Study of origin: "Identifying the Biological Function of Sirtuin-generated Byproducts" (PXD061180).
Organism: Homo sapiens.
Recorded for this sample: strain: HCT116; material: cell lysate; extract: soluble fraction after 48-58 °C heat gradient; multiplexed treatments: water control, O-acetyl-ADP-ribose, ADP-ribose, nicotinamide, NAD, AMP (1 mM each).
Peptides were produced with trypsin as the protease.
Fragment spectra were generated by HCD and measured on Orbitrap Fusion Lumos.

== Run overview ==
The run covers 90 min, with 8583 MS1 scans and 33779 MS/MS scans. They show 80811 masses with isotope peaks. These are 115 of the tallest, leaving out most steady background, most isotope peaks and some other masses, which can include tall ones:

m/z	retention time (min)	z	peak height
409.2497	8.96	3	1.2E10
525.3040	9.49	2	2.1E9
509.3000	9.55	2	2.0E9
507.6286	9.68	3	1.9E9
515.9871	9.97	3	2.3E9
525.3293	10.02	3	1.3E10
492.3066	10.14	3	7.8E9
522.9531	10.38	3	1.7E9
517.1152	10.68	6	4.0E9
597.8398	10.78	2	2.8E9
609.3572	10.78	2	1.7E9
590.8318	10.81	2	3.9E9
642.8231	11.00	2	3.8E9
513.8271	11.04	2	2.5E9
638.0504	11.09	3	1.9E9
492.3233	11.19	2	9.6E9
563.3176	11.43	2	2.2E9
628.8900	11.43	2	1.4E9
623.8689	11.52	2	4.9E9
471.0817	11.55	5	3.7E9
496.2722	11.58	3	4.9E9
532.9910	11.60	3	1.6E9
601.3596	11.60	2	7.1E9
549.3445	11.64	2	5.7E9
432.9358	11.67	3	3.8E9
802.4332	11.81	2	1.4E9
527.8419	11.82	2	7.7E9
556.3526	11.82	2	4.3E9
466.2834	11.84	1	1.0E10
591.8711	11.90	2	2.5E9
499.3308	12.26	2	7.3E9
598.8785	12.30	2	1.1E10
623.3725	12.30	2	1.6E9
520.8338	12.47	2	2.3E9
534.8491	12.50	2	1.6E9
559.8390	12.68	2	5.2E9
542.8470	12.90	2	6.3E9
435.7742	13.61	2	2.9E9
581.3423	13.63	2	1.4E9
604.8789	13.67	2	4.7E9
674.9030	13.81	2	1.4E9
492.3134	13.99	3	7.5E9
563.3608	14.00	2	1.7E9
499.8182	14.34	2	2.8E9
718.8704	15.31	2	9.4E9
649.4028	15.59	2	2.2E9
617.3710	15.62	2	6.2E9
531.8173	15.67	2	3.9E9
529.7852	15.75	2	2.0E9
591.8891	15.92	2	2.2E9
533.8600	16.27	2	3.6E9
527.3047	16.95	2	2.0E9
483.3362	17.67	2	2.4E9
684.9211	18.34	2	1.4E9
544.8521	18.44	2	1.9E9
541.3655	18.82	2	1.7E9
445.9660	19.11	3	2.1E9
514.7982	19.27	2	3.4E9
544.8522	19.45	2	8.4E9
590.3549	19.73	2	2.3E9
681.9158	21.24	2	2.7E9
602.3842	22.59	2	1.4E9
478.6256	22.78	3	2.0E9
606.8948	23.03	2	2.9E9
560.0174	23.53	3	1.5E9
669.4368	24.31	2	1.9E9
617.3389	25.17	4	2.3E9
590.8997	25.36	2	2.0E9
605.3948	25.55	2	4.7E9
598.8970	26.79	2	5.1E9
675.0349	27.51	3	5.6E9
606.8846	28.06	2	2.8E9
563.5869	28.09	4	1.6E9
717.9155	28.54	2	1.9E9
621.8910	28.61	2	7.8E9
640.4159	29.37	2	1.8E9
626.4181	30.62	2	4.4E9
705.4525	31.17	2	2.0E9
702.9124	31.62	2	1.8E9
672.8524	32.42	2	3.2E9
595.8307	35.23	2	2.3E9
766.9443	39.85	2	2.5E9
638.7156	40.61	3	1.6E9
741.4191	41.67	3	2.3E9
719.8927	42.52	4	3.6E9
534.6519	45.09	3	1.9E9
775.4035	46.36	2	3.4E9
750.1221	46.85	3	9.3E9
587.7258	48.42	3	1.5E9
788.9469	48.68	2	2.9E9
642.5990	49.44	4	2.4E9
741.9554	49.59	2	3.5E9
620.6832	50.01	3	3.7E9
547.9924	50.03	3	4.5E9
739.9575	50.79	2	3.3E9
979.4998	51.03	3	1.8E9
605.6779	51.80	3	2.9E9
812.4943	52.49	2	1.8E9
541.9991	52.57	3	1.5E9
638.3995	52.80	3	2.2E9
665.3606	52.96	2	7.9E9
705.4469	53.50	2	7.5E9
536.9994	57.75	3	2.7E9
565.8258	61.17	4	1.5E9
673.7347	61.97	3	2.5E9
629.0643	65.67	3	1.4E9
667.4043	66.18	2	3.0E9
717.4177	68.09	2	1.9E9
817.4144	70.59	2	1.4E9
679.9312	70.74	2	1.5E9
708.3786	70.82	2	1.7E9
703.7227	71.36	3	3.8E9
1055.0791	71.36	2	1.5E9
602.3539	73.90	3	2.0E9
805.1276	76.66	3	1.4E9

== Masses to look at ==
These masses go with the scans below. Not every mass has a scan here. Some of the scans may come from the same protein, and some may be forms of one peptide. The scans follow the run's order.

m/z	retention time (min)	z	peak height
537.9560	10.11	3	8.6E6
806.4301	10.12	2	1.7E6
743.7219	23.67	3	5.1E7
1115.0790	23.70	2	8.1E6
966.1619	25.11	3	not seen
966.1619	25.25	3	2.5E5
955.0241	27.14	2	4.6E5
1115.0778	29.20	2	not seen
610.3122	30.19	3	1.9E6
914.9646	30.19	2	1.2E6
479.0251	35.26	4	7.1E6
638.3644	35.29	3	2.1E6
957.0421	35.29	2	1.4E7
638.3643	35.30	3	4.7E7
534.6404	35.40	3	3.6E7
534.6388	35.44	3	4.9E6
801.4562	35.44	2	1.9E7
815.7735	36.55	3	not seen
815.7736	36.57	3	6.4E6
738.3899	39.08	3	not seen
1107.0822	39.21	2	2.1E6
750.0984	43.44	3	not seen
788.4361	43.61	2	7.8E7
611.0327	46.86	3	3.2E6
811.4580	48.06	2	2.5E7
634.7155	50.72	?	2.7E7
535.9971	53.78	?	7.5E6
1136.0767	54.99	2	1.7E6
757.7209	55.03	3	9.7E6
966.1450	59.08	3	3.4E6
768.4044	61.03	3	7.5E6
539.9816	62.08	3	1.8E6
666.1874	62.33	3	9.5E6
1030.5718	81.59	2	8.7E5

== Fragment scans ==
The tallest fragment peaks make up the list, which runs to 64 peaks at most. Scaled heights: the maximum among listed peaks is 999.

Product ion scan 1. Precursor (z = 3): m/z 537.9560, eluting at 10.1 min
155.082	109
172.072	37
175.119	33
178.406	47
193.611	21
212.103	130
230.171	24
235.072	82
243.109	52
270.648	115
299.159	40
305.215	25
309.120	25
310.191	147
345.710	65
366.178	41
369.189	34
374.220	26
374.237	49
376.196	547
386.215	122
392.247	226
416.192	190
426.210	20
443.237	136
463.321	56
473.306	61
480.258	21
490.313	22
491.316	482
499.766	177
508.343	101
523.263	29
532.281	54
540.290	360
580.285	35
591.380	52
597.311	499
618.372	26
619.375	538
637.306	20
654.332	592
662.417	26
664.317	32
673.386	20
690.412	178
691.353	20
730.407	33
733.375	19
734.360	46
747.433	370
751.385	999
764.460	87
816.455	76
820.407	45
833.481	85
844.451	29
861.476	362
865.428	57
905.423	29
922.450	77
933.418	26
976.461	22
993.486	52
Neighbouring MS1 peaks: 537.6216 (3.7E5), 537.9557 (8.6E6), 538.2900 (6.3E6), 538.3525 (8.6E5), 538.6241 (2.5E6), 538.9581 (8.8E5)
Peptide: [TMTpro]-SVQAGNPGGPGPGGR (confidence 99%)
Peaks accounted for: 175.119 y1 | 386.215 y4 | 193.611 y4²⁺ | 443.237 y5 | 540.290 y6 | 270.648 y6²⁺ | 597.311 y7 | 299.159 y7²⁺ | 654.332 y8 | 751.385 y9 | 376.196 y9²⁺ | 865.428 y10 | 922.450 y11 | 993.486 y12 | 392.247 b1 | 491.316 b2 | 619.375 b3 | 690.412 b4 | 747.433 b5 | 861.476 b6 | 369.189 y4-NH3 | 426.210 y5-NH3 | 523.263 y6-NH3 | 580.285 y7-NH3 | 637.306 y8-NH3 | 734.360 y9-NH3 | 905.423 y11-NH3 | 976.461 y12-NH3 | 473.306 b2-H2O | 673.386 b4-NH3 | 730.407 b5-NH3 | 844.451 b6-NH3 | 463.321 a2 | 591.380 a3 | 662.417 a4 | 833.481 a6 | 532.281 parent-NH3³⁺ | 155.082 internal PG | 172.072 internal GN | 212.103 internal NP | 243.109 internal AGN | 366.178 internal PGGPG | 305.215 intact tag

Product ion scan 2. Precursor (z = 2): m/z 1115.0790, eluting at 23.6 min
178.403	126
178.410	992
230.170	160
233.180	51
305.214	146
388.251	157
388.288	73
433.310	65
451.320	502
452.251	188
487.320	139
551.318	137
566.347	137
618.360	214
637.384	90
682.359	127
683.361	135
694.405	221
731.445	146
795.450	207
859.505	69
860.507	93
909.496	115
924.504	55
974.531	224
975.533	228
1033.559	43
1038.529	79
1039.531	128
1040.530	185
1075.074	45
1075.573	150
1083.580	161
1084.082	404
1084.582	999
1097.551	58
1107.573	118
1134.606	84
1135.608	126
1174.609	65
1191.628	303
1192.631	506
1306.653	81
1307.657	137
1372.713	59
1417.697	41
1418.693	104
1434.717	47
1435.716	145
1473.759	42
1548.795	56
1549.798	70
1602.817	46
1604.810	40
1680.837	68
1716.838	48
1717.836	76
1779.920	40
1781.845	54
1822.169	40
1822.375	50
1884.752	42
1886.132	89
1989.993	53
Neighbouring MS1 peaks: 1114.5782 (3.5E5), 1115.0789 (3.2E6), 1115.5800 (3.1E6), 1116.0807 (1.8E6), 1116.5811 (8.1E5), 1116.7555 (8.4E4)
Peptide: [TMTpro]-M[Oxidation]VMIQDGPQNTGADK[TMTpro] (confidence 99%)
Peaks accounted for: 451.320 y1 | 566.347 y2 | 637.384 y3 | 694.405 y4 | 909.496 y6 | 1134.606 y8 | 1191.628 y9 | 1306.653 y10 | 452.251 b1 | 551.318 b2 | 682.359 b3 | 795.450 b4 | 1038.529 b6 | 1434.717 b10 | 433.310 y1-H2O | 487.320 b2-CH4SO | 618.360 b3-CH4SO | 731.445 b4-CH4SO | 859.505 b5-CH4SO | 974.531 b6-CH4SO | 305.214 intact tag | 975.533 b6-CH4SO 13C

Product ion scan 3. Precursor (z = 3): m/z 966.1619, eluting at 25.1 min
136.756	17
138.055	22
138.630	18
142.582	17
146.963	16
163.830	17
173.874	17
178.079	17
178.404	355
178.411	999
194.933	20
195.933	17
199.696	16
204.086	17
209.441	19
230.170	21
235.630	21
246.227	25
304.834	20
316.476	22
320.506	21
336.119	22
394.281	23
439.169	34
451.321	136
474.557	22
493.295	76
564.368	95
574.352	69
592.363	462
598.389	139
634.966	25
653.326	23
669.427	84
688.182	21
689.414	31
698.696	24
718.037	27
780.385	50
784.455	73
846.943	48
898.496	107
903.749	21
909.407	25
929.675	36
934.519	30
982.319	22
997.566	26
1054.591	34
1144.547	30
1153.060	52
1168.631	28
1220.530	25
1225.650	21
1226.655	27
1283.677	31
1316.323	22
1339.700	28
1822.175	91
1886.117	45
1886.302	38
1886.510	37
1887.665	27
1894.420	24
Peptide: [TMTpro]-STVPPPSSGSAGGGGGGGGGGGVNDAFK[TMTpro] (confidence 90%)
Peaks accounted for: 451.321 y1 | 598.389 y2 | 669.427 y3 | 784.455 y4 | 898.496 y5 | 997.566 y6 | 1054.591 y7 | 1168.631 y9 | 1225.650 y10 | 1339.700 y12 | 1153.060 y25²⁺ | 493.295 b2 | 592.363 b3 | 689.414 b4 | 1144.547 y25-NH3²⁺ | 574.352 b3-H2O | 564.368 a3 | 1226.655 y10 13C

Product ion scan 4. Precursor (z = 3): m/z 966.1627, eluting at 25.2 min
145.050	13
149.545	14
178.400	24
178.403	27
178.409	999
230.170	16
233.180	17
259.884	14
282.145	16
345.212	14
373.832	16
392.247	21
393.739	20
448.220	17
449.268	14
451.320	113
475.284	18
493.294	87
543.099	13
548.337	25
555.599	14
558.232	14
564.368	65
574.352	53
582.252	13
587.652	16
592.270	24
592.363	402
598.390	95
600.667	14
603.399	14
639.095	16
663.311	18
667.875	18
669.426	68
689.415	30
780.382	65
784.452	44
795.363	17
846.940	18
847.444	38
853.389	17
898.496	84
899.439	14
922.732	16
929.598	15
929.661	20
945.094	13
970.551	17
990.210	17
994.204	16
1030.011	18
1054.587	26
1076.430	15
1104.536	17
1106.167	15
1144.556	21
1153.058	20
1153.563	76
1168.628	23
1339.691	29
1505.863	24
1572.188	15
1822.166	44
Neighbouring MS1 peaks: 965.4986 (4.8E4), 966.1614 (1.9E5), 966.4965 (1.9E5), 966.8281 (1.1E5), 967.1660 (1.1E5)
The same precursor as scan 3 and at about the same time. The peaks in common include that scan's y2, y3, y4, y5, y7, y9, y12 and y25²⁺.
Peptide: [TMTpro]-STVPPPSSGSAGGGGGGGGGGGVNDAFK[TMTpro] (confidence 90%)
Peaks accounted for: 451.320 y1 | 598.390 y2 | 669.426 y3 | 784.452 y4 | 898.496 y5 | 1054.587 y7 | 1168.628 y9 | 1339.691 y12 | 1104.536 y24²⁺ | 1153.058 y25²⁺ | 392.247 b1 | 493.294 b2 | 592.363 b3 | 689.415 b4 | 970.551 b7 | 1144.556 y25-NH3²⁺ | 475.284 b2-H2O | 574.352 b3-H2O | 564.368 a3 | 282.145 internal PPS

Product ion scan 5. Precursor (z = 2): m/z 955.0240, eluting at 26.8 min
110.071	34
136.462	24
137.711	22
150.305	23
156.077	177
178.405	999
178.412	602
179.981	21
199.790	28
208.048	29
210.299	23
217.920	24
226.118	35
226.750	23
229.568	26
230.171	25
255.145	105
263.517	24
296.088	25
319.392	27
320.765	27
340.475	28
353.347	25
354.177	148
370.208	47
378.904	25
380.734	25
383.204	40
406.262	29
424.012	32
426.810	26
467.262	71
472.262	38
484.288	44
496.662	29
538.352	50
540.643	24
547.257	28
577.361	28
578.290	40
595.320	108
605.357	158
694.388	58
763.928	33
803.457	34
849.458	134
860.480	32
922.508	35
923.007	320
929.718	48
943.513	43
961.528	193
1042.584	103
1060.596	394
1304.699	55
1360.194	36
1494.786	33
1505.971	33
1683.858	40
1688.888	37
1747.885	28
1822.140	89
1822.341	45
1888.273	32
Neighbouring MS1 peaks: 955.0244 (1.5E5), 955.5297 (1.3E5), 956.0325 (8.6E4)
Peptide: [TMTpro]-TAGAPTGTVPQQLQVH (confidence 99%)
Peaks accounted for: 156.077 y1 | 255.145 y2 | 383.204 y3 | 849.458 y7 | 1304.699 y12 | 406.262 b1 | 605.357 b4 | 803.457 b6 | 860.480 b7 | 961.528 b8 | 1060.596 b9 | 595.320 y11-H2O²⁺ | 943.513 b8-H2O | 1042.584 b9-H2O | 577.361 a4 | 226.118 internal GAP | 354.177 internal PQQ | 370.208 internal QQL | 467.262 internal PQQL | 694.388 internal PQQLQV | 110.071 Imm-H

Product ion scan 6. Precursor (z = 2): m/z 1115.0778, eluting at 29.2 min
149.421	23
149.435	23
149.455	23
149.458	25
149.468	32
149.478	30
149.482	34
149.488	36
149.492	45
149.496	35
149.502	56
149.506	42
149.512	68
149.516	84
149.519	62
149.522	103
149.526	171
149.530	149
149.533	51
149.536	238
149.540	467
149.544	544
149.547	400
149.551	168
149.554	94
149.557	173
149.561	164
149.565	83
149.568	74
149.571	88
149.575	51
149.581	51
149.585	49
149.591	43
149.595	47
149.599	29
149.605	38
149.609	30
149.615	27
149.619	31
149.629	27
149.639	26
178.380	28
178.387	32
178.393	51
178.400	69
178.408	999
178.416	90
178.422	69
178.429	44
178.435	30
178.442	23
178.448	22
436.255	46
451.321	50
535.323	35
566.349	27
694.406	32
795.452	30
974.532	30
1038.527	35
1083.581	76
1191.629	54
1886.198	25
Same precursor as scan 2, but 6 min later. A modification may sit on another residue here, which would move the fragments between the two sites. Recurring here: scan 2's b6, y1, y2, y4 and y9.
Peptide: [TMTpro]-MVM[Oxidation]IQDGPQNTGADK[TMTpro] (confidence 75%)
Peaks accounted for: 451.321 y1 | 566.349 y2 | 694.406 y4 | 1191.629 y9 | 436.255 b1 | 535.323 b2 | 1038.527 b6 | 974.532 b6-CH4SO

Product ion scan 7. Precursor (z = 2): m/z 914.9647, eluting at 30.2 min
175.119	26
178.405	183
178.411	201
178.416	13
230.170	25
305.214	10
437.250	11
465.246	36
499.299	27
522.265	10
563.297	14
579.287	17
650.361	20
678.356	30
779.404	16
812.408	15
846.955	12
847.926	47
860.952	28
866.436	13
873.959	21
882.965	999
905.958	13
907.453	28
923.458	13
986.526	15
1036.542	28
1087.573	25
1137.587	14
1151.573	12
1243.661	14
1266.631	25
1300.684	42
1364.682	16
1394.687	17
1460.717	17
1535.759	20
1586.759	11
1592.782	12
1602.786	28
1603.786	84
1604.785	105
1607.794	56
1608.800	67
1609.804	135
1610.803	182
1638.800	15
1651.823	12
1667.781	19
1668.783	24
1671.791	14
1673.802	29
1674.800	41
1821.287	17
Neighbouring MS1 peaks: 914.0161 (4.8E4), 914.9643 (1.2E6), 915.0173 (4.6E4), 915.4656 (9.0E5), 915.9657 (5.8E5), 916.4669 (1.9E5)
Peptide: [TMTpro]-C[Carbamidomethyl]GGVTSGLTEQLM[Oxidation]R (confidence 90%)
Peaks accounted for: 175.119 y1 | 563.297 y4 | 1151.573 y10 | 1364.682 y13 | 465.246 b1 | 522.265 b2 | 579.287 b3 | 678.356 b4 | 779.404 b5 | 866.436 b6 | 923.458 b7 | 1036.542 b8 | 1137.587 b9 | 1266.631 b10 | 1394.687 b11 | 499.299 y4-CH4SO | 986.526 y9-CH4SO | 1087.573 y10-CH4SO | 1243.661 y12-CH4SO | 1300.684 y13-CH4SO | 437.250 a1 | 650.361 a4 | 882.965 parent-CH4SO²⁺ | 905.958 parent-H2O²⁺ | 305.214 intact tag

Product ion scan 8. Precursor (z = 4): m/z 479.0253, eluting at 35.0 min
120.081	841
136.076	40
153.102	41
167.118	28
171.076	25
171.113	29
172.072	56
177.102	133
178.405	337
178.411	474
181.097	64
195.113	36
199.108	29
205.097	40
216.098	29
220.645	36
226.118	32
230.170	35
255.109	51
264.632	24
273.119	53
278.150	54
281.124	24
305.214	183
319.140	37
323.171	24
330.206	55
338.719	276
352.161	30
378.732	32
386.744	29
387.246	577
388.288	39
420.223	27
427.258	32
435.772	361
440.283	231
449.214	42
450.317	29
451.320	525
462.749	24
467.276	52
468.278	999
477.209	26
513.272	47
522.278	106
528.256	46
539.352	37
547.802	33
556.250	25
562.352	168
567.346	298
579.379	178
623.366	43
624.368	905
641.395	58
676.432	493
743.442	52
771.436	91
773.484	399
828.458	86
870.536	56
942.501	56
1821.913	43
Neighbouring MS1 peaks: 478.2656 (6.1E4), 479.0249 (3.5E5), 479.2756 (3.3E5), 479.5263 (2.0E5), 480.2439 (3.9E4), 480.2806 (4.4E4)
Peptide: [TMTpro]-YVGFGNTPPPQK[TMTpro] (confidence 99%)
Peaks accounted for: 451.320 y1 | 579.379 y2 | 676.432 y3 | 338.719 y3²⁺ | 773.484 y4 | 387.246 y4²⁺ | 870.536 y5 | 435.772 y5²⁺ | 468.278 b1 | 567.346 b2 | 624.368 b3 | 771.436 b4 | 828.458 b5 | 942.501 b6 | 562.352 y2-NH3 | 330.206 y3-NH3²⁺ | 378.732 y4-NH3²⁺ | 427.258 y5-NH3²⁺ | 440.283 a1 | 539.352 a2 | 743.442 a4 | 167.118 internal PP-CO | 171.113 internal TP-CO | 172.072 internal GN | 177.102 internal GF-CO | 181.097 internal TP-H2O | 195.113 internal PP | 199.108 internal TP | 205.097 internal GF | 216.098 internal NT | 226.118 internal PQ | 255.109 internal GNT-H2O | 273.119 internal GNT | 319.140 internal FGN | 323.171 internal PPQ | 420.223 internal PPPQ | 120.081 Imm-F | 136.076 Imm-Y | 305.214 intact tag

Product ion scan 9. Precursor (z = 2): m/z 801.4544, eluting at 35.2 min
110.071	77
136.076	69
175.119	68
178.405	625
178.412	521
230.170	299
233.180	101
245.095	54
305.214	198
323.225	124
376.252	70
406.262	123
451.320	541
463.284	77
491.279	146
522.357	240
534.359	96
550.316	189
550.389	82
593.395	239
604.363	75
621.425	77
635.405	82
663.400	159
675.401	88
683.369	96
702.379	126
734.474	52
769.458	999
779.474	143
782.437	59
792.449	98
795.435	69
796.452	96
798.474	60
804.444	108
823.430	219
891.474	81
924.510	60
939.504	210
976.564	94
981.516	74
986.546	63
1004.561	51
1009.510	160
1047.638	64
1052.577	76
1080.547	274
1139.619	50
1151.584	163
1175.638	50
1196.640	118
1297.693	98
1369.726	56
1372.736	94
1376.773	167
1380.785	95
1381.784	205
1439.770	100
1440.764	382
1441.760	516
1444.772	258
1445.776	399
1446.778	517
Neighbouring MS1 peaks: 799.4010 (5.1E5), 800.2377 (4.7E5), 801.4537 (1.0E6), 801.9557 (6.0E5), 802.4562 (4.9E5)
Peptide: [TMTpro]-TGSIC[Carbamidomethyl]WAAK[TMTpro] (confidence 99%)
Peaks accounted for: 451.320 y1 | 522.357 y2 | 593.395 y3 | 779.474 y4 | 939.504 y5 | 1139.619 y7 | 1196.640 y8 | 406.262 b1 | 463.284 b2 | 550.316 b3 | 663.400 b4 | 823.430 b5 | 1009.510 b6 | 1080.547 b7 | 1151.584 b8 | 635.405 a4 | 795.435 a5 | 981.516 a6 | 792.449 parent-H2O²⁺ | 305.214 intact tag

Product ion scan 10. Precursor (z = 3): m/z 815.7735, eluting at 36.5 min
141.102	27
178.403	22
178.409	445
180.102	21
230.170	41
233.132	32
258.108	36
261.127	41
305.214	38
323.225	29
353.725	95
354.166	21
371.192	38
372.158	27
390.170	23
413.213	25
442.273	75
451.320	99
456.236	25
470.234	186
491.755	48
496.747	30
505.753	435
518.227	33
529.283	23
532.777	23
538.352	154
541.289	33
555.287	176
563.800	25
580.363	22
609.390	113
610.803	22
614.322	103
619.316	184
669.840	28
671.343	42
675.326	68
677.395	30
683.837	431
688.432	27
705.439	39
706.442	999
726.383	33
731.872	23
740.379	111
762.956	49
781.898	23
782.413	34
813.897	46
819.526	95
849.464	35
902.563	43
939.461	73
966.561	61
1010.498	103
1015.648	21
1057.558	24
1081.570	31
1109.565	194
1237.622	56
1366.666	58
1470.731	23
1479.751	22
Peptide: [TMTpro]-HGDGPGNAVQEIM[Oxidation]IPASK[TMTpro] (confidence 99%)
Peaks accounted for: 451.320 y1 | 538.352 y2 | 609.390 y3 | 706.442 y4 | 353.725 y4²⁺ | 819.526 y5 | 966.561 y6 | 442.273 b1 | 614.322 b3 | 671.343 b4 | 413.213 b6²⁺ | 939.461 b7 | 470.234 b7²⁺ | 1010.498 b8 | 505.753 b8²⁺ | 1109.565 b9 | 555.287 b9²⁺ | 1237.622 b10 | 619.316 b10²⁺ | 1366.666 b11 | 683.837 b11²⁺ | 1479.751 b12 | 740.379 b12²⁺ | 813.897 b13²⁺ | 688.432 y4-H2O | 902.563 y6-CH4SO | 1015.648 y7-CH4SO | 496.747 b8-H2O²⁺ | 610.803 b10-NH3²⁺ | 675.326 b11-NH3²⁺ | 731.872 b12-NH3²⁺ | 1081.570 a9 | 233.132 internal IM[Oxidation]-CO | 258.108 internal QE | 261.127 internal IM[Oxidation] | 371.192 internal QEI | 372.158 internal EIM[Oxidation]-H2O | 390.170 internal EIM[Oxidation] | 518.227 internal QEIM[Oxidation] | 305.214 intact tag

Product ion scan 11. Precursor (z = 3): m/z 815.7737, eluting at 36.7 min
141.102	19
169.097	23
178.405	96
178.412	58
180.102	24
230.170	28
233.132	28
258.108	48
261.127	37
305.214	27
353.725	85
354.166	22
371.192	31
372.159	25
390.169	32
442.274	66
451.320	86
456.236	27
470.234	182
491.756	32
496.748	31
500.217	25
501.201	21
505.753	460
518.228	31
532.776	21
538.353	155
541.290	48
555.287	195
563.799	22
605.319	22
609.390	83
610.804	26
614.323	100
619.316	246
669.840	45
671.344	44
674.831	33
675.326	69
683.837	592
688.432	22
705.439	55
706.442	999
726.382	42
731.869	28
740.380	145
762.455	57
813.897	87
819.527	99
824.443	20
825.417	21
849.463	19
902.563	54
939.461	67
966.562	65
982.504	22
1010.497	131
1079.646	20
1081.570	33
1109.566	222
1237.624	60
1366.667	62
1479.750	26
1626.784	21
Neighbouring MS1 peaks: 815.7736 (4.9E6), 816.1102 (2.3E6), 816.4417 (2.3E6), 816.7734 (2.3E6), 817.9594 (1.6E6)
Same precursor as scan 10 and at about the same time. Shared peaks include that scan's b13²⁺, y1, y2, y3, y4, y4²⁺, y5 and y6.
Peptide: [TMTpro]-HGDGPGNAVQEIM[Oxidation]IPASK[TMTpro] (confidence 99%)
Peaks accounted for: 451.320 y1 | 538.353 y2 | 609.390 y3 | 706.442 y4 | 353.725 y4²⁺ | 819.527 y5 | 966.562 y6 | 1079.646 y7 | 442.274 b1 | 614.323 b3 | 671.344 b4 | 825.417 b6 | 939.461 b7 | 470.234 b7²⁺ | 1010.497 b8 | 505.753 b8²⁺ | 1109.566 b9 | 555.287 b9²⁺ | 1237.624 b10 | 619.316 b10²⁺ | 1366.667 b11 | 683.837 b11²⁺ | 1479.750 b12 | 740.380 b12²⁺ | 1626.784 b13 | 813.897 b13²⁺ | 688.432 y4-H2O | 902.563 y6-CH4SO | 496.748 b8-H2O²⁺ | 610.804 b10-NH3²⁺ | 674.831 b11-H2O²⁺ | 675.326 b11-NH3²⁺ | 731.869 b12-NH3²⁺ | 982.504 a8 | 1081.570 a9 | 141.102 internal PA-CO | 169.097 internal PA | 233.132 internal IM[Oxidation]-CO | 258.108 internal QE | 261.127 internal IM[Oxidation] | 371.192 internal QEI | 372.159 internal EIM[Oxidation]-H2O | 390.169 internal EIM[Oxidation] | 518.228 internal QEIM[Oxidation] | 305.214 intact tag

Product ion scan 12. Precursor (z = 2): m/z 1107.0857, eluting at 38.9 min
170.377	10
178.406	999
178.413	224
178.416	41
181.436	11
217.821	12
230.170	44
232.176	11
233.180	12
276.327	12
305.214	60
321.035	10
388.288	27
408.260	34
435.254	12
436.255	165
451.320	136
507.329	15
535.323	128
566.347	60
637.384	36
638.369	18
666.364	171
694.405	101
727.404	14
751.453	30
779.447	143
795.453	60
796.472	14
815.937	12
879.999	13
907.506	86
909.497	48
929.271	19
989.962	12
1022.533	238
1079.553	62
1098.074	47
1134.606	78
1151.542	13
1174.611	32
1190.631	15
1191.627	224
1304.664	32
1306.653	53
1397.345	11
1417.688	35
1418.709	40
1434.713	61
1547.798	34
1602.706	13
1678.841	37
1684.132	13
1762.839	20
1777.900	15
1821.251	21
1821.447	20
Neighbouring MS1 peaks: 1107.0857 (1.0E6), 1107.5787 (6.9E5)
Relative to scan 2, the neutral mass is about 15.99 Da lighter. Shared peaks include that scan's y1, y2, y3, y4, y6, y8, y9 and y10. Shifted by that mass: scan 2's b1 to 436.255, b2 to 535.323, b3 to 666.364, b4 to 779.447, b6 to 1022.533.
Peptide: [TMTpro]-MVMIQDGPQNTGADK[TMTpro] (confidence 99%)
Peaks accounted for: 451.320 y1 | 566.347 y2 | 637.384 y3 | 694.405 y4 | 795.453 y5 | 909.497 y6 | 1134.606 y8 | 1191.627 y9 | 1306.653 y10 | 1434.713 y11 | 1547.798 y12 | 1678.841 y13 | 1777.900 y14 | 436.255 b1 | 535.323 b2 | 666.364 b3 | 779.447 b4 | 907.506 b5 | 1022.533 b6 | 1079.553 b7 | 1304.664 b9 | 1418.709 b10 | 1762.839 b14 | 1174.611 y9-NH3 | 1417.688 y11-NH3 | 408.260 a1 | 507.329 a2 | 638.369 a3 | 751.453 a4 | 1098.074 parent-H2O²⁺ | 305.214 intact tag

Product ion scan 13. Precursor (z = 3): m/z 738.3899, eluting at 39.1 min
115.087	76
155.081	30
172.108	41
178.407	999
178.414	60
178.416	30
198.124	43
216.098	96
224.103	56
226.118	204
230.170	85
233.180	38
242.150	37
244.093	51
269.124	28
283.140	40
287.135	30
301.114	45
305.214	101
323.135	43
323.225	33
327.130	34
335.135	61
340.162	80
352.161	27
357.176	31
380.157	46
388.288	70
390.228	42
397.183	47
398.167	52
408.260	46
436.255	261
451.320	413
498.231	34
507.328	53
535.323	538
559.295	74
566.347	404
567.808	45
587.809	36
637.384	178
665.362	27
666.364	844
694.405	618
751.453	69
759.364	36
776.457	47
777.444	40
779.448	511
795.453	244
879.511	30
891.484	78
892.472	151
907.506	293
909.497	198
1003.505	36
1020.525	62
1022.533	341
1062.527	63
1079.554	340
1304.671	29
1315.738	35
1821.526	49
Same neutral mass as scan 12, at another charge and at about the same time. Recurring here: that scan's b7, b9, y1, y2, y3, y4, y5 and y6.
Peptide: [TMTpro]-MVMIQDGPQNTGADK[TMTpro] (confidence 99%)
Peaks accounted for: 451.320 y1 | 566.347 y2 | 637.384 y3 | 694.405 y4 | 795.453 y5 | 909.497 y6 | 567.808 y8²⁺ | 436.255 b1 | 535.323 b2 | 666.364 b3 | 779.448 b4 | 907.506 b5 | 1022.533 b6 | 1079.554 b7 | 1304.671 b9 | 777.444 y5-H2O | 891.484 y6-H2O | 892.472 y6-NH3 | 1020.525 y7-NH3 | 559.295 y8-NH3²⁺ | 587.809 y9-NH3²⁺ | 1062.527 b7-NH3 | 408.260 a1 | 507.328 a2 | 751.453 a4 | 879.511 a5 | 155.081 internal GP | 198.124 internal PQ-CO | 216.098 internal NT | 226.118 internal PQ | 242.150 internal IQ | 244.093 internal QD | 283.140 internal GPQ | 301.114 internal QDG | 340.162 internal PQN | 357.176 internal IQD | 397.183 internal GPQN | 398.167 internal QDGP | 498.231 internal PQNTG | 305.214 intact tag

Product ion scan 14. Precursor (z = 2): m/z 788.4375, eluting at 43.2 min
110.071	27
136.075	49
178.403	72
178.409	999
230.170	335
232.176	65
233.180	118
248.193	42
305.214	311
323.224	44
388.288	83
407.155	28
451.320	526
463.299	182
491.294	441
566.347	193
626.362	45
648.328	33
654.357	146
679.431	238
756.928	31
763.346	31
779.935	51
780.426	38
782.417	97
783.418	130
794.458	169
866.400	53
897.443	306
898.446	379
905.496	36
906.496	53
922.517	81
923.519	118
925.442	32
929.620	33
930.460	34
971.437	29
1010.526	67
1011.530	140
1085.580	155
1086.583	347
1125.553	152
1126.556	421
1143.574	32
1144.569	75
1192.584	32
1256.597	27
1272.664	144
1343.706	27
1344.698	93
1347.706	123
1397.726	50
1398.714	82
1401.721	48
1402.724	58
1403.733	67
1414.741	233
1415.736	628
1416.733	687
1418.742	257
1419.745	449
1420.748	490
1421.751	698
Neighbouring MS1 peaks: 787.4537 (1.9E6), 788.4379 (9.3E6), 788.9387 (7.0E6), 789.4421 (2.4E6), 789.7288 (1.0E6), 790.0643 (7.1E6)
Peptide: [TMTpro]-WYQDLDK[TMTpro] (confidence 99%)
Peaks accounted for: 451.320 y1 | 566.347 y2 | 679.431 y3 | 794.458 y4 | 922.517 y5 | 1085.580 y6 | 491.294 b1 | 654.357 b2 | 782.417 b3 | 897.443 b4 | 1010.526 b5 | 1125.553 b6 | 905.496 y5-NH3 | 463.299 a1 | 626.362 a2 | 407.155 internal YQD | 136.075 Imm-Y | 305.214 intact tag

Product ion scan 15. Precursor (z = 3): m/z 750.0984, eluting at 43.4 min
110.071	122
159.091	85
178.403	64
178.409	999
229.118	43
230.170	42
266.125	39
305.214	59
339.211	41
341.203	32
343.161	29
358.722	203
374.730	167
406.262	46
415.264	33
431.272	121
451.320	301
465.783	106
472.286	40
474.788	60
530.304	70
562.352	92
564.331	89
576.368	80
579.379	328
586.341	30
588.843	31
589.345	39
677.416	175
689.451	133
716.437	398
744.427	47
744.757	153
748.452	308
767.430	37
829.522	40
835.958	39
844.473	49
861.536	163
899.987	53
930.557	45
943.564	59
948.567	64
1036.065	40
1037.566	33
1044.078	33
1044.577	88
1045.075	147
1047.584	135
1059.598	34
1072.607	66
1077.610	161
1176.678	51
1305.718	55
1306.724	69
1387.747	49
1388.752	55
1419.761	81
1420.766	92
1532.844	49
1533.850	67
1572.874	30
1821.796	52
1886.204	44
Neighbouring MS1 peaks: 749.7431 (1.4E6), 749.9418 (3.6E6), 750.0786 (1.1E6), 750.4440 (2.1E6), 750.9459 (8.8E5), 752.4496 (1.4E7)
Peptide: [TMTpro]-TGTIALSEVENIHQK[TMTpro] (confidence 99%)
Peaks accounted for: 451.320 y1 | 579.379 y2 | 716.437 y3 | 358.722 y3²⁺ | 829.522 y4 | 415.264 y4²⁺ | 943.564 y5 | 472.286 y5²⁺ | 1072.607 y6 | 586.341 y7²⁺ | 1387.747 y9 | 406.262 b1 | 564.331 b3 | 677.416 b4 | 748.452 b5 | 861.536 b6 | 948.567 b7 | 1077.610 b8 | 1176.678 b9 | 1305.718 b10 | 1419.761 b11 | 1532.844 b12 | 562.352 y2-NH3 | 930.557 b7-H2O | 1059.598 b8-H2O | 744.427 parent-NH3³⁺ | 229.118 internal EV | 266.125 internal HQ | 343.161 internal VEN | 110.071 Imm-H | 305.214 intact tag | 1306.724 b10 13C | 1388.752 y9 13C | 1420.766 b11 13C | 1533.850 b12 13C

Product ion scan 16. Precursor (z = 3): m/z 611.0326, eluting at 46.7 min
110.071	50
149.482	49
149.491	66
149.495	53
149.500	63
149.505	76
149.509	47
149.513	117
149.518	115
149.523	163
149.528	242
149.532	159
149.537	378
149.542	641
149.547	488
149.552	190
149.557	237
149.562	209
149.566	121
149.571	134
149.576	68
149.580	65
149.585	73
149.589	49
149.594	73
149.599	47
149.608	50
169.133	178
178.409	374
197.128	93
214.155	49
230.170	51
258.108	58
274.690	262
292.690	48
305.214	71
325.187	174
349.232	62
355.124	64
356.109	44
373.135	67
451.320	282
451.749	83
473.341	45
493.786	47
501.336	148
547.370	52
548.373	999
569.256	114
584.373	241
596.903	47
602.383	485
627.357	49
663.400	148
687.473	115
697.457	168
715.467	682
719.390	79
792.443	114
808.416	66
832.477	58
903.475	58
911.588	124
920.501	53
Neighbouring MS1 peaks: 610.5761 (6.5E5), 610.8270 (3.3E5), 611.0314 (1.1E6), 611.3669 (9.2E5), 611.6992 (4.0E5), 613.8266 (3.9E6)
Peptide: [TMTpro]-PVTLPVQEDPK[TMTpro] (confidence 99%)
Peaks accounted for: 451.320 y1 | 548.373 y2 | 274.690 y2²⁺ | 663.400 y3 | 792.443 y4 | 920.501 y5 | 501.336 b2 | 602.383 b3 | 715.467 b4 | 911.588 b6 | 903.475 y5-NH3 | 451.749 y5-H2O²⁺ | 584.373 b3-H2O | 697.457 b4-H2O | 473.341 a2 | 687.473 a4 | 325.187 internal PVQ | 355.124 internal QED-H2O | 373.135 internal QED | 569.256 internal PVQED | 305.214 intact tag

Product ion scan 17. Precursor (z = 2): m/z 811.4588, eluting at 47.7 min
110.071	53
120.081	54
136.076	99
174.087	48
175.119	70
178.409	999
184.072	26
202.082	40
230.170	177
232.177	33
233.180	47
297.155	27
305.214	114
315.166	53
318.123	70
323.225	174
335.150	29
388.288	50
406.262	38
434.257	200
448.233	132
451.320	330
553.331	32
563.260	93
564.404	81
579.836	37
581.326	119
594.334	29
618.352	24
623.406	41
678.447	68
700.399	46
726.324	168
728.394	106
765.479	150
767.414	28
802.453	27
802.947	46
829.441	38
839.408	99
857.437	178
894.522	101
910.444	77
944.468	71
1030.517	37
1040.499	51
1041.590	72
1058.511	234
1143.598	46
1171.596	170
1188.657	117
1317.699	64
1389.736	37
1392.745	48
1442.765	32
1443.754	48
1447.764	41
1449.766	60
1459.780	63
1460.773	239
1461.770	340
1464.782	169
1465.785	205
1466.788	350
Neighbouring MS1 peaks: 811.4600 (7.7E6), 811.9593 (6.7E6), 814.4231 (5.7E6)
Peptide: [TMTpro]-EFFESNIK[TMTpro] (confidence 99%)
Peaks accounted for: 451.320 y1 | 564.404 y2 | 678.447 y3 | 765.479 y4 | 894.522 y5 | 1041.590 y6 | 1188.657 y7 | 434.257 b1 | 581.326 b2 | 728.394 b3 | 857.437 b4 | 944.468 b5 | 1058.511 b6 | 1171.596 b7 | 1040.499 b6-H2O | 406.262 a1 | 553.331 a2 | 700.399 a3 | 829.441 a4 | 1030.517 a6 | 1143.598 a7 | 802.453 parent-H2O²⁺ | 802.947 parent-NH3²⁺ | 297.155 internal SNI-H2O | 315.166 internal SNI | 120.081 Imm-F | 305.214 intact tag

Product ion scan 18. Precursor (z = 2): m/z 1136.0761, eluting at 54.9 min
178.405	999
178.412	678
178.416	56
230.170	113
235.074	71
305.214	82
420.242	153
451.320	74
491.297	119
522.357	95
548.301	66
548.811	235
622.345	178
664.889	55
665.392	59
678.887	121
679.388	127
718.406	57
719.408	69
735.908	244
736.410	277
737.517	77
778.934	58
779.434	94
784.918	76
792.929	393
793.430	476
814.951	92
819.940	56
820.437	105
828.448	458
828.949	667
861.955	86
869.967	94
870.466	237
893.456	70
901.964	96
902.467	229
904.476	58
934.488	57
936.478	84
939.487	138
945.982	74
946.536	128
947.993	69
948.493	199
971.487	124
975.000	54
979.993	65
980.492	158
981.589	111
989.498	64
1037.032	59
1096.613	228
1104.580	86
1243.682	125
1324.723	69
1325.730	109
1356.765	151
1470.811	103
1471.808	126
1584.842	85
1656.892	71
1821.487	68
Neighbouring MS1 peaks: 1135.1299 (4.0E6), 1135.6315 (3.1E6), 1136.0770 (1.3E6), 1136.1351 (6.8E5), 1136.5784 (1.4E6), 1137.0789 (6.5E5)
Peptide: [TMTpro]-K[TMTpro]EDDFLNNAM[Oxidation]SSLY (confidence 99%)
Peaks accounted for: 737.517 b1 | 981.589 b3 | 1096.613 b4 | 1243.682 b5 | 1356.765 b6 | 1470.811 b7 | 735.908 b7²⁺ | 1584.842 b8 | 792.929 b8²⁺ | 828.448 b9²⁺ | 901.964 b10²⁺ | 819.940 b9-NH3²⁺ | 893.456 b10-NH3²⁺ | 936.478 b11-H2O²⁺ | 979.993 b12-H2O²⁺ | 980.492 b12-NH3²⁺ | 1037.032 b13-NH3²⁺ | 305.214 intact tag | 736.410 b7²⁺ 13C | 793.430 b8²⁺ 13C | 820.437 b9-NH3²⁺ 13C | 828.949 b9²⁺ 13C | 1471.808 b7 13C

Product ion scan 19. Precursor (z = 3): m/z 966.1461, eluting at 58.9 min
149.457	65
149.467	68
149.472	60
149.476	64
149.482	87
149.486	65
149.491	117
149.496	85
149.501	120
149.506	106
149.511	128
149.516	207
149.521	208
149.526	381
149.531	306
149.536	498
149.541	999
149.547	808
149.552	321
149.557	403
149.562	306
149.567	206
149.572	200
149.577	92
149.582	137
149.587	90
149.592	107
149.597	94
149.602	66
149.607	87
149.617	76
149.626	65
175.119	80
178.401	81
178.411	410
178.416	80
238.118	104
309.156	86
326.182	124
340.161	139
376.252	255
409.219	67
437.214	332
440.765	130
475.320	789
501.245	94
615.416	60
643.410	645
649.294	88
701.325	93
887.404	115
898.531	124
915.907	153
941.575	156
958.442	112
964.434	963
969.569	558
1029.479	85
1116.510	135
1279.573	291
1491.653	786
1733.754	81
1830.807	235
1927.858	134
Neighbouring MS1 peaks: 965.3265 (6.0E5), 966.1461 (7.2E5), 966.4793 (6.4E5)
Peptide: [TMTpro]-AVPAPTGAPPGGQPDYSAAWAEYYR (confidence 99%)
Peaks accounted for: 175.119 y1 | 501.245 y3 | 701.325 y5 | 887.404 y6 | 958.442 y7 | 1029.479 y8 | 1116.510 y9 | 1279.573 y10 | 1491.653 y12 | 1733.754 y15 | 1830.807 y16 | 915.907 y16²⁺ | 1927.858 y17 | 964.434 y17²⁺ | 376.252 b1 | 475.320 b2 | 643.410 b4 | 898.531 b7 | 969.569 b8 | 615.416 a4 | 941.575 a8 | 309.156 internal PPGG | 340.161 internal PGGQ | 437.214 internal PPGGQ

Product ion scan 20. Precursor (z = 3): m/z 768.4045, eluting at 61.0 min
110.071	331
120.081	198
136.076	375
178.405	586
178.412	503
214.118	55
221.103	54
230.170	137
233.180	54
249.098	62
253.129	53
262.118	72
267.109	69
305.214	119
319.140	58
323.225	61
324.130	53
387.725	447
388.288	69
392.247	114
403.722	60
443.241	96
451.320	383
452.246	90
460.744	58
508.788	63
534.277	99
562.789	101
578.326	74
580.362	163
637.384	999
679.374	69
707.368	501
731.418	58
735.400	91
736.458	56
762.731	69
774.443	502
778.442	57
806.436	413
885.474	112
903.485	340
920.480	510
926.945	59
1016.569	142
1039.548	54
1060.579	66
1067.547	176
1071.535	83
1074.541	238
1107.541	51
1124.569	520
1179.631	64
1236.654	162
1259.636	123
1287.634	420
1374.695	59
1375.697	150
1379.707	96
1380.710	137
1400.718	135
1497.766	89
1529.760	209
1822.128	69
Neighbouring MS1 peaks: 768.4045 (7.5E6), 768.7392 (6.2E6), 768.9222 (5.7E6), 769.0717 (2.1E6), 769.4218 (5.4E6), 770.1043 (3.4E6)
Peptide: [TMTpro]-SWEVNFGYIEHGEK[TMTpro] (confidence 99%)
Peaks accounted for: 451.320 y1 | 580.362 y2 | 637.384 y3 | 774.443 y4 | 387.725 y4²⁺ | 903.485 y5 | 452.246 y5²⁺ | 1016.569 y6 | 508.788 y6²⁺ | 1179.631 y7 | 1236.654 y8 | 1497.766 y10 | 392.247 b1 | 578.326 b2 | 707.368 b3 | 806.436 b4 | 920.480 b5 | 1067.547 b6 | 1124.569 b7 | 1287.634 b8 | 1400.718 b9 | 1529.760 b10 | 926.945 b13²⁺ | 885.474 y5-H2O | 443.241 y5-H2O²⁺ | 1107.541 b7-NH3 | 679.374 a3 | 778.442 a4 | 1039.548 a6 | 1259.636 a8 | 762.731 parent-NH3³⁺ | 214.118 internal VN | 249.098 internal EH-H2O | 262.118 internal NF | 267.109 internal EH | 319.140 internal NFG | 324.130 internal EHG | 110.071 Imm-H | 120.081 Imm-F | 136.076 Imm-Y | 305.214 intact tag

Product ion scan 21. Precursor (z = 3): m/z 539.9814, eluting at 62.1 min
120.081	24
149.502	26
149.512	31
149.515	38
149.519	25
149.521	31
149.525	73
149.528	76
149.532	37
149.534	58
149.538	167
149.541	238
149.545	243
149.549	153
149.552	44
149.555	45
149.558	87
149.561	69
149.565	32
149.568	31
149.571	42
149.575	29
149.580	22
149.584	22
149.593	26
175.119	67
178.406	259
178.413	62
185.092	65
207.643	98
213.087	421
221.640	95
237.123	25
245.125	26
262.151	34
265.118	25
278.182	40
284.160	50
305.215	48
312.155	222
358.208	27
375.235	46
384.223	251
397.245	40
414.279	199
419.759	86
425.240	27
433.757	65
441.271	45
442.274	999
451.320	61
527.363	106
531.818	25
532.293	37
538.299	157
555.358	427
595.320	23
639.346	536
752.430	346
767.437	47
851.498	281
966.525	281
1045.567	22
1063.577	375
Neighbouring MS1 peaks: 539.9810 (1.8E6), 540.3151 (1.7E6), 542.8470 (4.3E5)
Peptide: [TMTpro]-HIPDVITYLSR (confidence 99%)
Peaks accounted for: 175.119 y1 | 262.151 y2 | 375.235 y3 | 538.299 y4 | 639.346 y5 | 752.430 y6 | 851.498 y7 | 966.525 y8 | 1063.577 y9 | 532.293 y9²⁺ | 442.274 b1 | 221.640 b1²⁺ | 555.358 b2 | 278.182 b2²⁺ | 767.437 b4 | 384.223 b4²⁺ | 433.757 b5²⁺ | 245.125 y2-NH3 | 358.208 y3-NH3 | 1045.567 y9-H2O | 531.818 b7-H2O²⁺ | 414.279 a1 | 527.363 a2 | 185.092 internal PD-CO | 213.087 internal PD | 237.123 internal TY-CO | 265.118 internal TY | 312.155 internal PDV | 425.240 internal IPDV | 305.215 intact tag

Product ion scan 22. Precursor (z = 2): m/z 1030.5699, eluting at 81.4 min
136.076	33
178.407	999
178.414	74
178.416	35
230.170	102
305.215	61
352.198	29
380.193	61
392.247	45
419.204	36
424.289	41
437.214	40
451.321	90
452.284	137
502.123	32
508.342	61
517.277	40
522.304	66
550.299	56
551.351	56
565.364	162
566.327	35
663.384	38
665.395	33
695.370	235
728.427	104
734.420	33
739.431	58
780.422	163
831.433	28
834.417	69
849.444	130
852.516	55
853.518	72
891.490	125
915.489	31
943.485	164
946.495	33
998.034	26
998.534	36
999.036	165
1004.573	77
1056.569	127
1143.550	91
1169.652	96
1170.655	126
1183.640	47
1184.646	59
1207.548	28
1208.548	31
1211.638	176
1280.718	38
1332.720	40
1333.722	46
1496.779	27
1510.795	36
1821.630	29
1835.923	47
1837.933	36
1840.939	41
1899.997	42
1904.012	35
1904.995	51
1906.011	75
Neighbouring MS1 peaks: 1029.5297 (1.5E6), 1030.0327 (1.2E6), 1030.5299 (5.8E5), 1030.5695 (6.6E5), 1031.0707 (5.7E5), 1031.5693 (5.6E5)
Peptide: [TMTpro]-FVNDYILYYGGK[TMTpro] (confidence 99%)
Peaks accounted for: 451.321 y1 | 508.342 y2 | 565.364 y3 | 728.427 y4 | 891.490 y5 | 1004.573 y6 | 1280.718 y8 | 452.284 b1 | 551.351 b2 | 665.395 b3 | 780.422 b4 | 943.485 b5 | 1056.569 b6 | 1169.652 b7 | 1332.720 b8 | 424.289 a1 | 915.489 a5 | 136.076 Imm-Y | 305.215 intact tag | 1170.655 b7 13C | 1333.722 b8 13C

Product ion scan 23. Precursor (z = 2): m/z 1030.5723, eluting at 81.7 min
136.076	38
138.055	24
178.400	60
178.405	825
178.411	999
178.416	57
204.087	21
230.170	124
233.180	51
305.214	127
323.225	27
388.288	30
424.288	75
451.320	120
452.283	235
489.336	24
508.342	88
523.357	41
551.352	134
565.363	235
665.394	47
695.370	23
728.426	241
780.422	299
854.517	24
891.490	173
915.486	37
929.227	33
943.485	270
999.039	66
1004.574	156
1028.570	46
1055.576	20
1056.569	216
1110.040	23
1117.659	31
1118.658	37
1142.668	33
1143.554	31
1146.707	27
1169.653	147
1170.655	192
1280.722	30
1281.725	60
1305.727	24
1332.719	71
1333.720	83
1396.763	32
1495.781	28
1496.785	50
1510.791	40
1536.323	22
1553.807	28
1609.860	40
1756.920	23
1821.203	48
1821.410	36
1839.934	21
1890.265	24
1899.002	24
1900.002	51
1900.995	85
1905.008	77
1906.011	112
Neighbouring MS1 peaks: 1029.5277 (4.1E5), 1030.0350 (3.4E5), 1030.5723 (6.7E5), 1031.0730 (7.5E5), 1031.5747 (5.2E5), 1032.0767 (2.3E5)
Same precursor as scan 22 and at about the same time. The peaks in common include scan 22's b8, y1, y2, y3, y4, y5, y6 and y8.
Peptide: [TMTpro]-FVNDYILYYGGK[TMTpro] (confidence 99%)
Peaks accounted for: 451.320 y1 | 508.342 y2 | 565.363 y3 | 728.426 y4 | 891.490 y5 | 1004.574 y6 | 1117.659 y7 | 1280.722 y8 | 452.283 b1 | 551.352 b2 | 665.394 b3 | 780.422 b4 | 943.485 b5 | 1056.569 b6 | 1169.653 b7 | 1332.719 b8 | 1495.781 b9 | 424.288 a1 | 523.357 a2 | 915.486 a5 | 1028.570 a6 | 136.076 Imm-Y | 305.214 intact tag | 1118.658 y7 13C | 1170.655 b7 13C | 1333.720 b8 13C | 1496.785 b9 13C

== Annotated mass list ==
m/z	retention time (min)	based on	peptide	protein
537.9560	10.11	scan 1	[TMTpro]-SVQAGNPGGPGPGGR	FUBP1
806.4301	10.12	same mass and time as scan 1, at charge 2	[TMTpro]-SVQAGNPGGPGPGGR	FUBP1
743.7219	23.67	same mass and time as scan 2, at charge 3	[TMTpro]-M[Oxidation]VMIQDGPQNTGADK[TMTpro]	FUBP1
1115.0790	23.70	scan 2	[TMTpro]-M[Oxidation]VMIQDGPQNTGADK[TMTpro]	FUBP1
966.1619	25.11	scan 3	[TMTpro]-STVPPPSSGSAGGGGGGGGGGGVNDAFK[TMTpro]	FUBP1
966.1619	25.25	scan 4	[TMTpro]-STVPPPSSGSAGGGGGGGGGGGVNDAFK[TMTpro]	FUBP1
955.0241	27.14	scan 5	[TMTpro]-TAGAPTGTVPQQLQVH	RFX1
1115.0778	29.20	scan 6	[TMTpro]-MVM[Oxidation]IQDGPQNTGADK[TMTpro] (uncertain)	FUBP1, if the peptide is right
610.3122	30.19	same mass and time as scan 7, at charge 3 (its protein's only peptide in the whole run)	[TMTpro]-C[Carbamidomethyl]GGVTSGLTEQLM[Oxidation]R	TIA1 (rests on one peptide)
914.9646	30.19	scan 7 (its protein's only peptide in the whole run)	[TMTpro]-C[Carbamidomethyl]GGVTSGLTEQLM[Oxidation]R	TIA1 (rests on one peptide)
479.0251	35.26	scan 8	[TMTpro]-YVGFGNTPPPQK[TMTpro]	ARFGAP1
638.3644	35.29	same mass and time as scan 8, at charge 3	[TMTpro]-YVGFGNTPPPQK[TMTpro]	ARFGAP1
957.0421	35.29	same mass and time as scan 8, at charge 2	[TMTpro]-YVGFGNTPPPQK[TMTpro]	ARFGAP1
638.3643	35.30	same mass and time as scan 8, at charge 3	[TMTpro]-YVGFGNTPPPQK[TMTpro]	ARFGAP1
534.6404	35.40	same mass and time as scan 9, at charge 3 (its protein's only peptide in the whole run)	[TMTpro]-TGSIC[Carbamidomethyl]WAAK[TMTpro]	STT3A (rests on one peptide)
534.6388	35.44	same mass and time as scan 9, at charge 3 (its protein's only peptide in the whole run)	[TMTpro]-TGSIC[Carbamidomethyl]WAAK[TMTpro]	STT3A (rests on one peptide)
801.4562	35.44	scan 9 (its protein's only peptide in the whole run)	[TMTpro]-TGSIC[Carbamidomethyl]WAAK[TMTpro]	STT3A (rests on one peptide)
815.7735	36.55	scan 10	[TMTpro]-HGDGPGNAVQEIM[Oxidation]IPASK[TMTpro]	FUBP1
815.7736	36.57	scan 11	[TMTpro]-HGDGPGNAVQEIM[Oxidation]IPASK[TMTpro]	FUBP1
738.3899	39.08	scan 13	[TMTpro]-MVMIQDGPQNTGADK[TMTpro]	FUBP1
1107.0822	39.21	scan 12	[TMTpro]-MVMIQDGPQNTGADK[TMTpro]	FUBP1
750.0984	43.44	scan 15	[TMTpro]-TGTIALSEVENIHQK[TMTpro]	CRYBG3
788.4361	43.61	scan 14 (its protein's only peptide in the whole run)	[TMTpro]-WYQDLDK[TMTpro]	PCYOX1L (rests on one peptide)
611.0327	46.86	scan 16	[TMTpro]-PVTLPVQEDPK[TMTpro]	CRYBG3
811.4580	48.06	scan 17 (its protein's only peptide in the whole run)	[TMTpro]-EFFESNIK[TMTpro]	TSPAN14 (rests on one peptide)
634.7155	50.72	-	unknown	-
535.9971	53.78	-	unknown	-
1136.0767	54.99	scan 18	[TMTpro]-K[TMTpro]EDDFLNNAM[Oxidation]SSLY	ARFGAP1
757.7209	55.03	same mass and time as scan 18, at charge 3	[TMTpro]-K[TMTpro]EDDFLNNAM[Oxidation]SSLY	ARFGAP1
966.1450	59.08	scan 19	[TMTpro]-AVPAPTGAPPGGQPDYSAAWAEYYR	FUBP1
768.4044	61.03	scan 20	[TMTpro]-SWEVNFGYIEHGEK[TMTpro]	FRA10AC1
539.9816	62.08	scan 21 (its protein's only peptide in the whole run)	[TMTpro]-HIPDVITYLSR	FDFT1 (rests on one peptide)
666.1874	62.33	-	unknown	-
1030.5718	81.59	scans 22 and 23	[TMTpro]-FVNDYILYYGGK[TMTpro]	FRA10AC1

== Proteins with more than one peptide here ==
- Scans 1, 2, 3, 4, 10, 11, 12, 13 and 19: 5 peptides of Far upstream element-binding protein 1 (FUBP1, Q96AE4). These scans cover residues 5-32, 179-196, 219-233, 345-359 and 596-620 of its 644 residues. Scan 6 may belong here too.
- Scans 8 and 18: 2 peptides of ADP-ribosylation factor GTPase-activating protein 1 (ARFGAP1, Q8N6T3). These scans cover residues 183-208 of its 406 residues.
- Scans 15 and 16: 2 peptides of Very large A-kinase anchor protein (CRYBG3, Q68DQ2). These scans cover residues 86-96 and 1682-1696 of its 2970 residues.
- Scans 20, 22 and 23: 2 peptides of Protein FRA10AC1 (FRA10AC1, Q70Z53). These scans cover residues 80-91 and 188-201 of its 315 residues.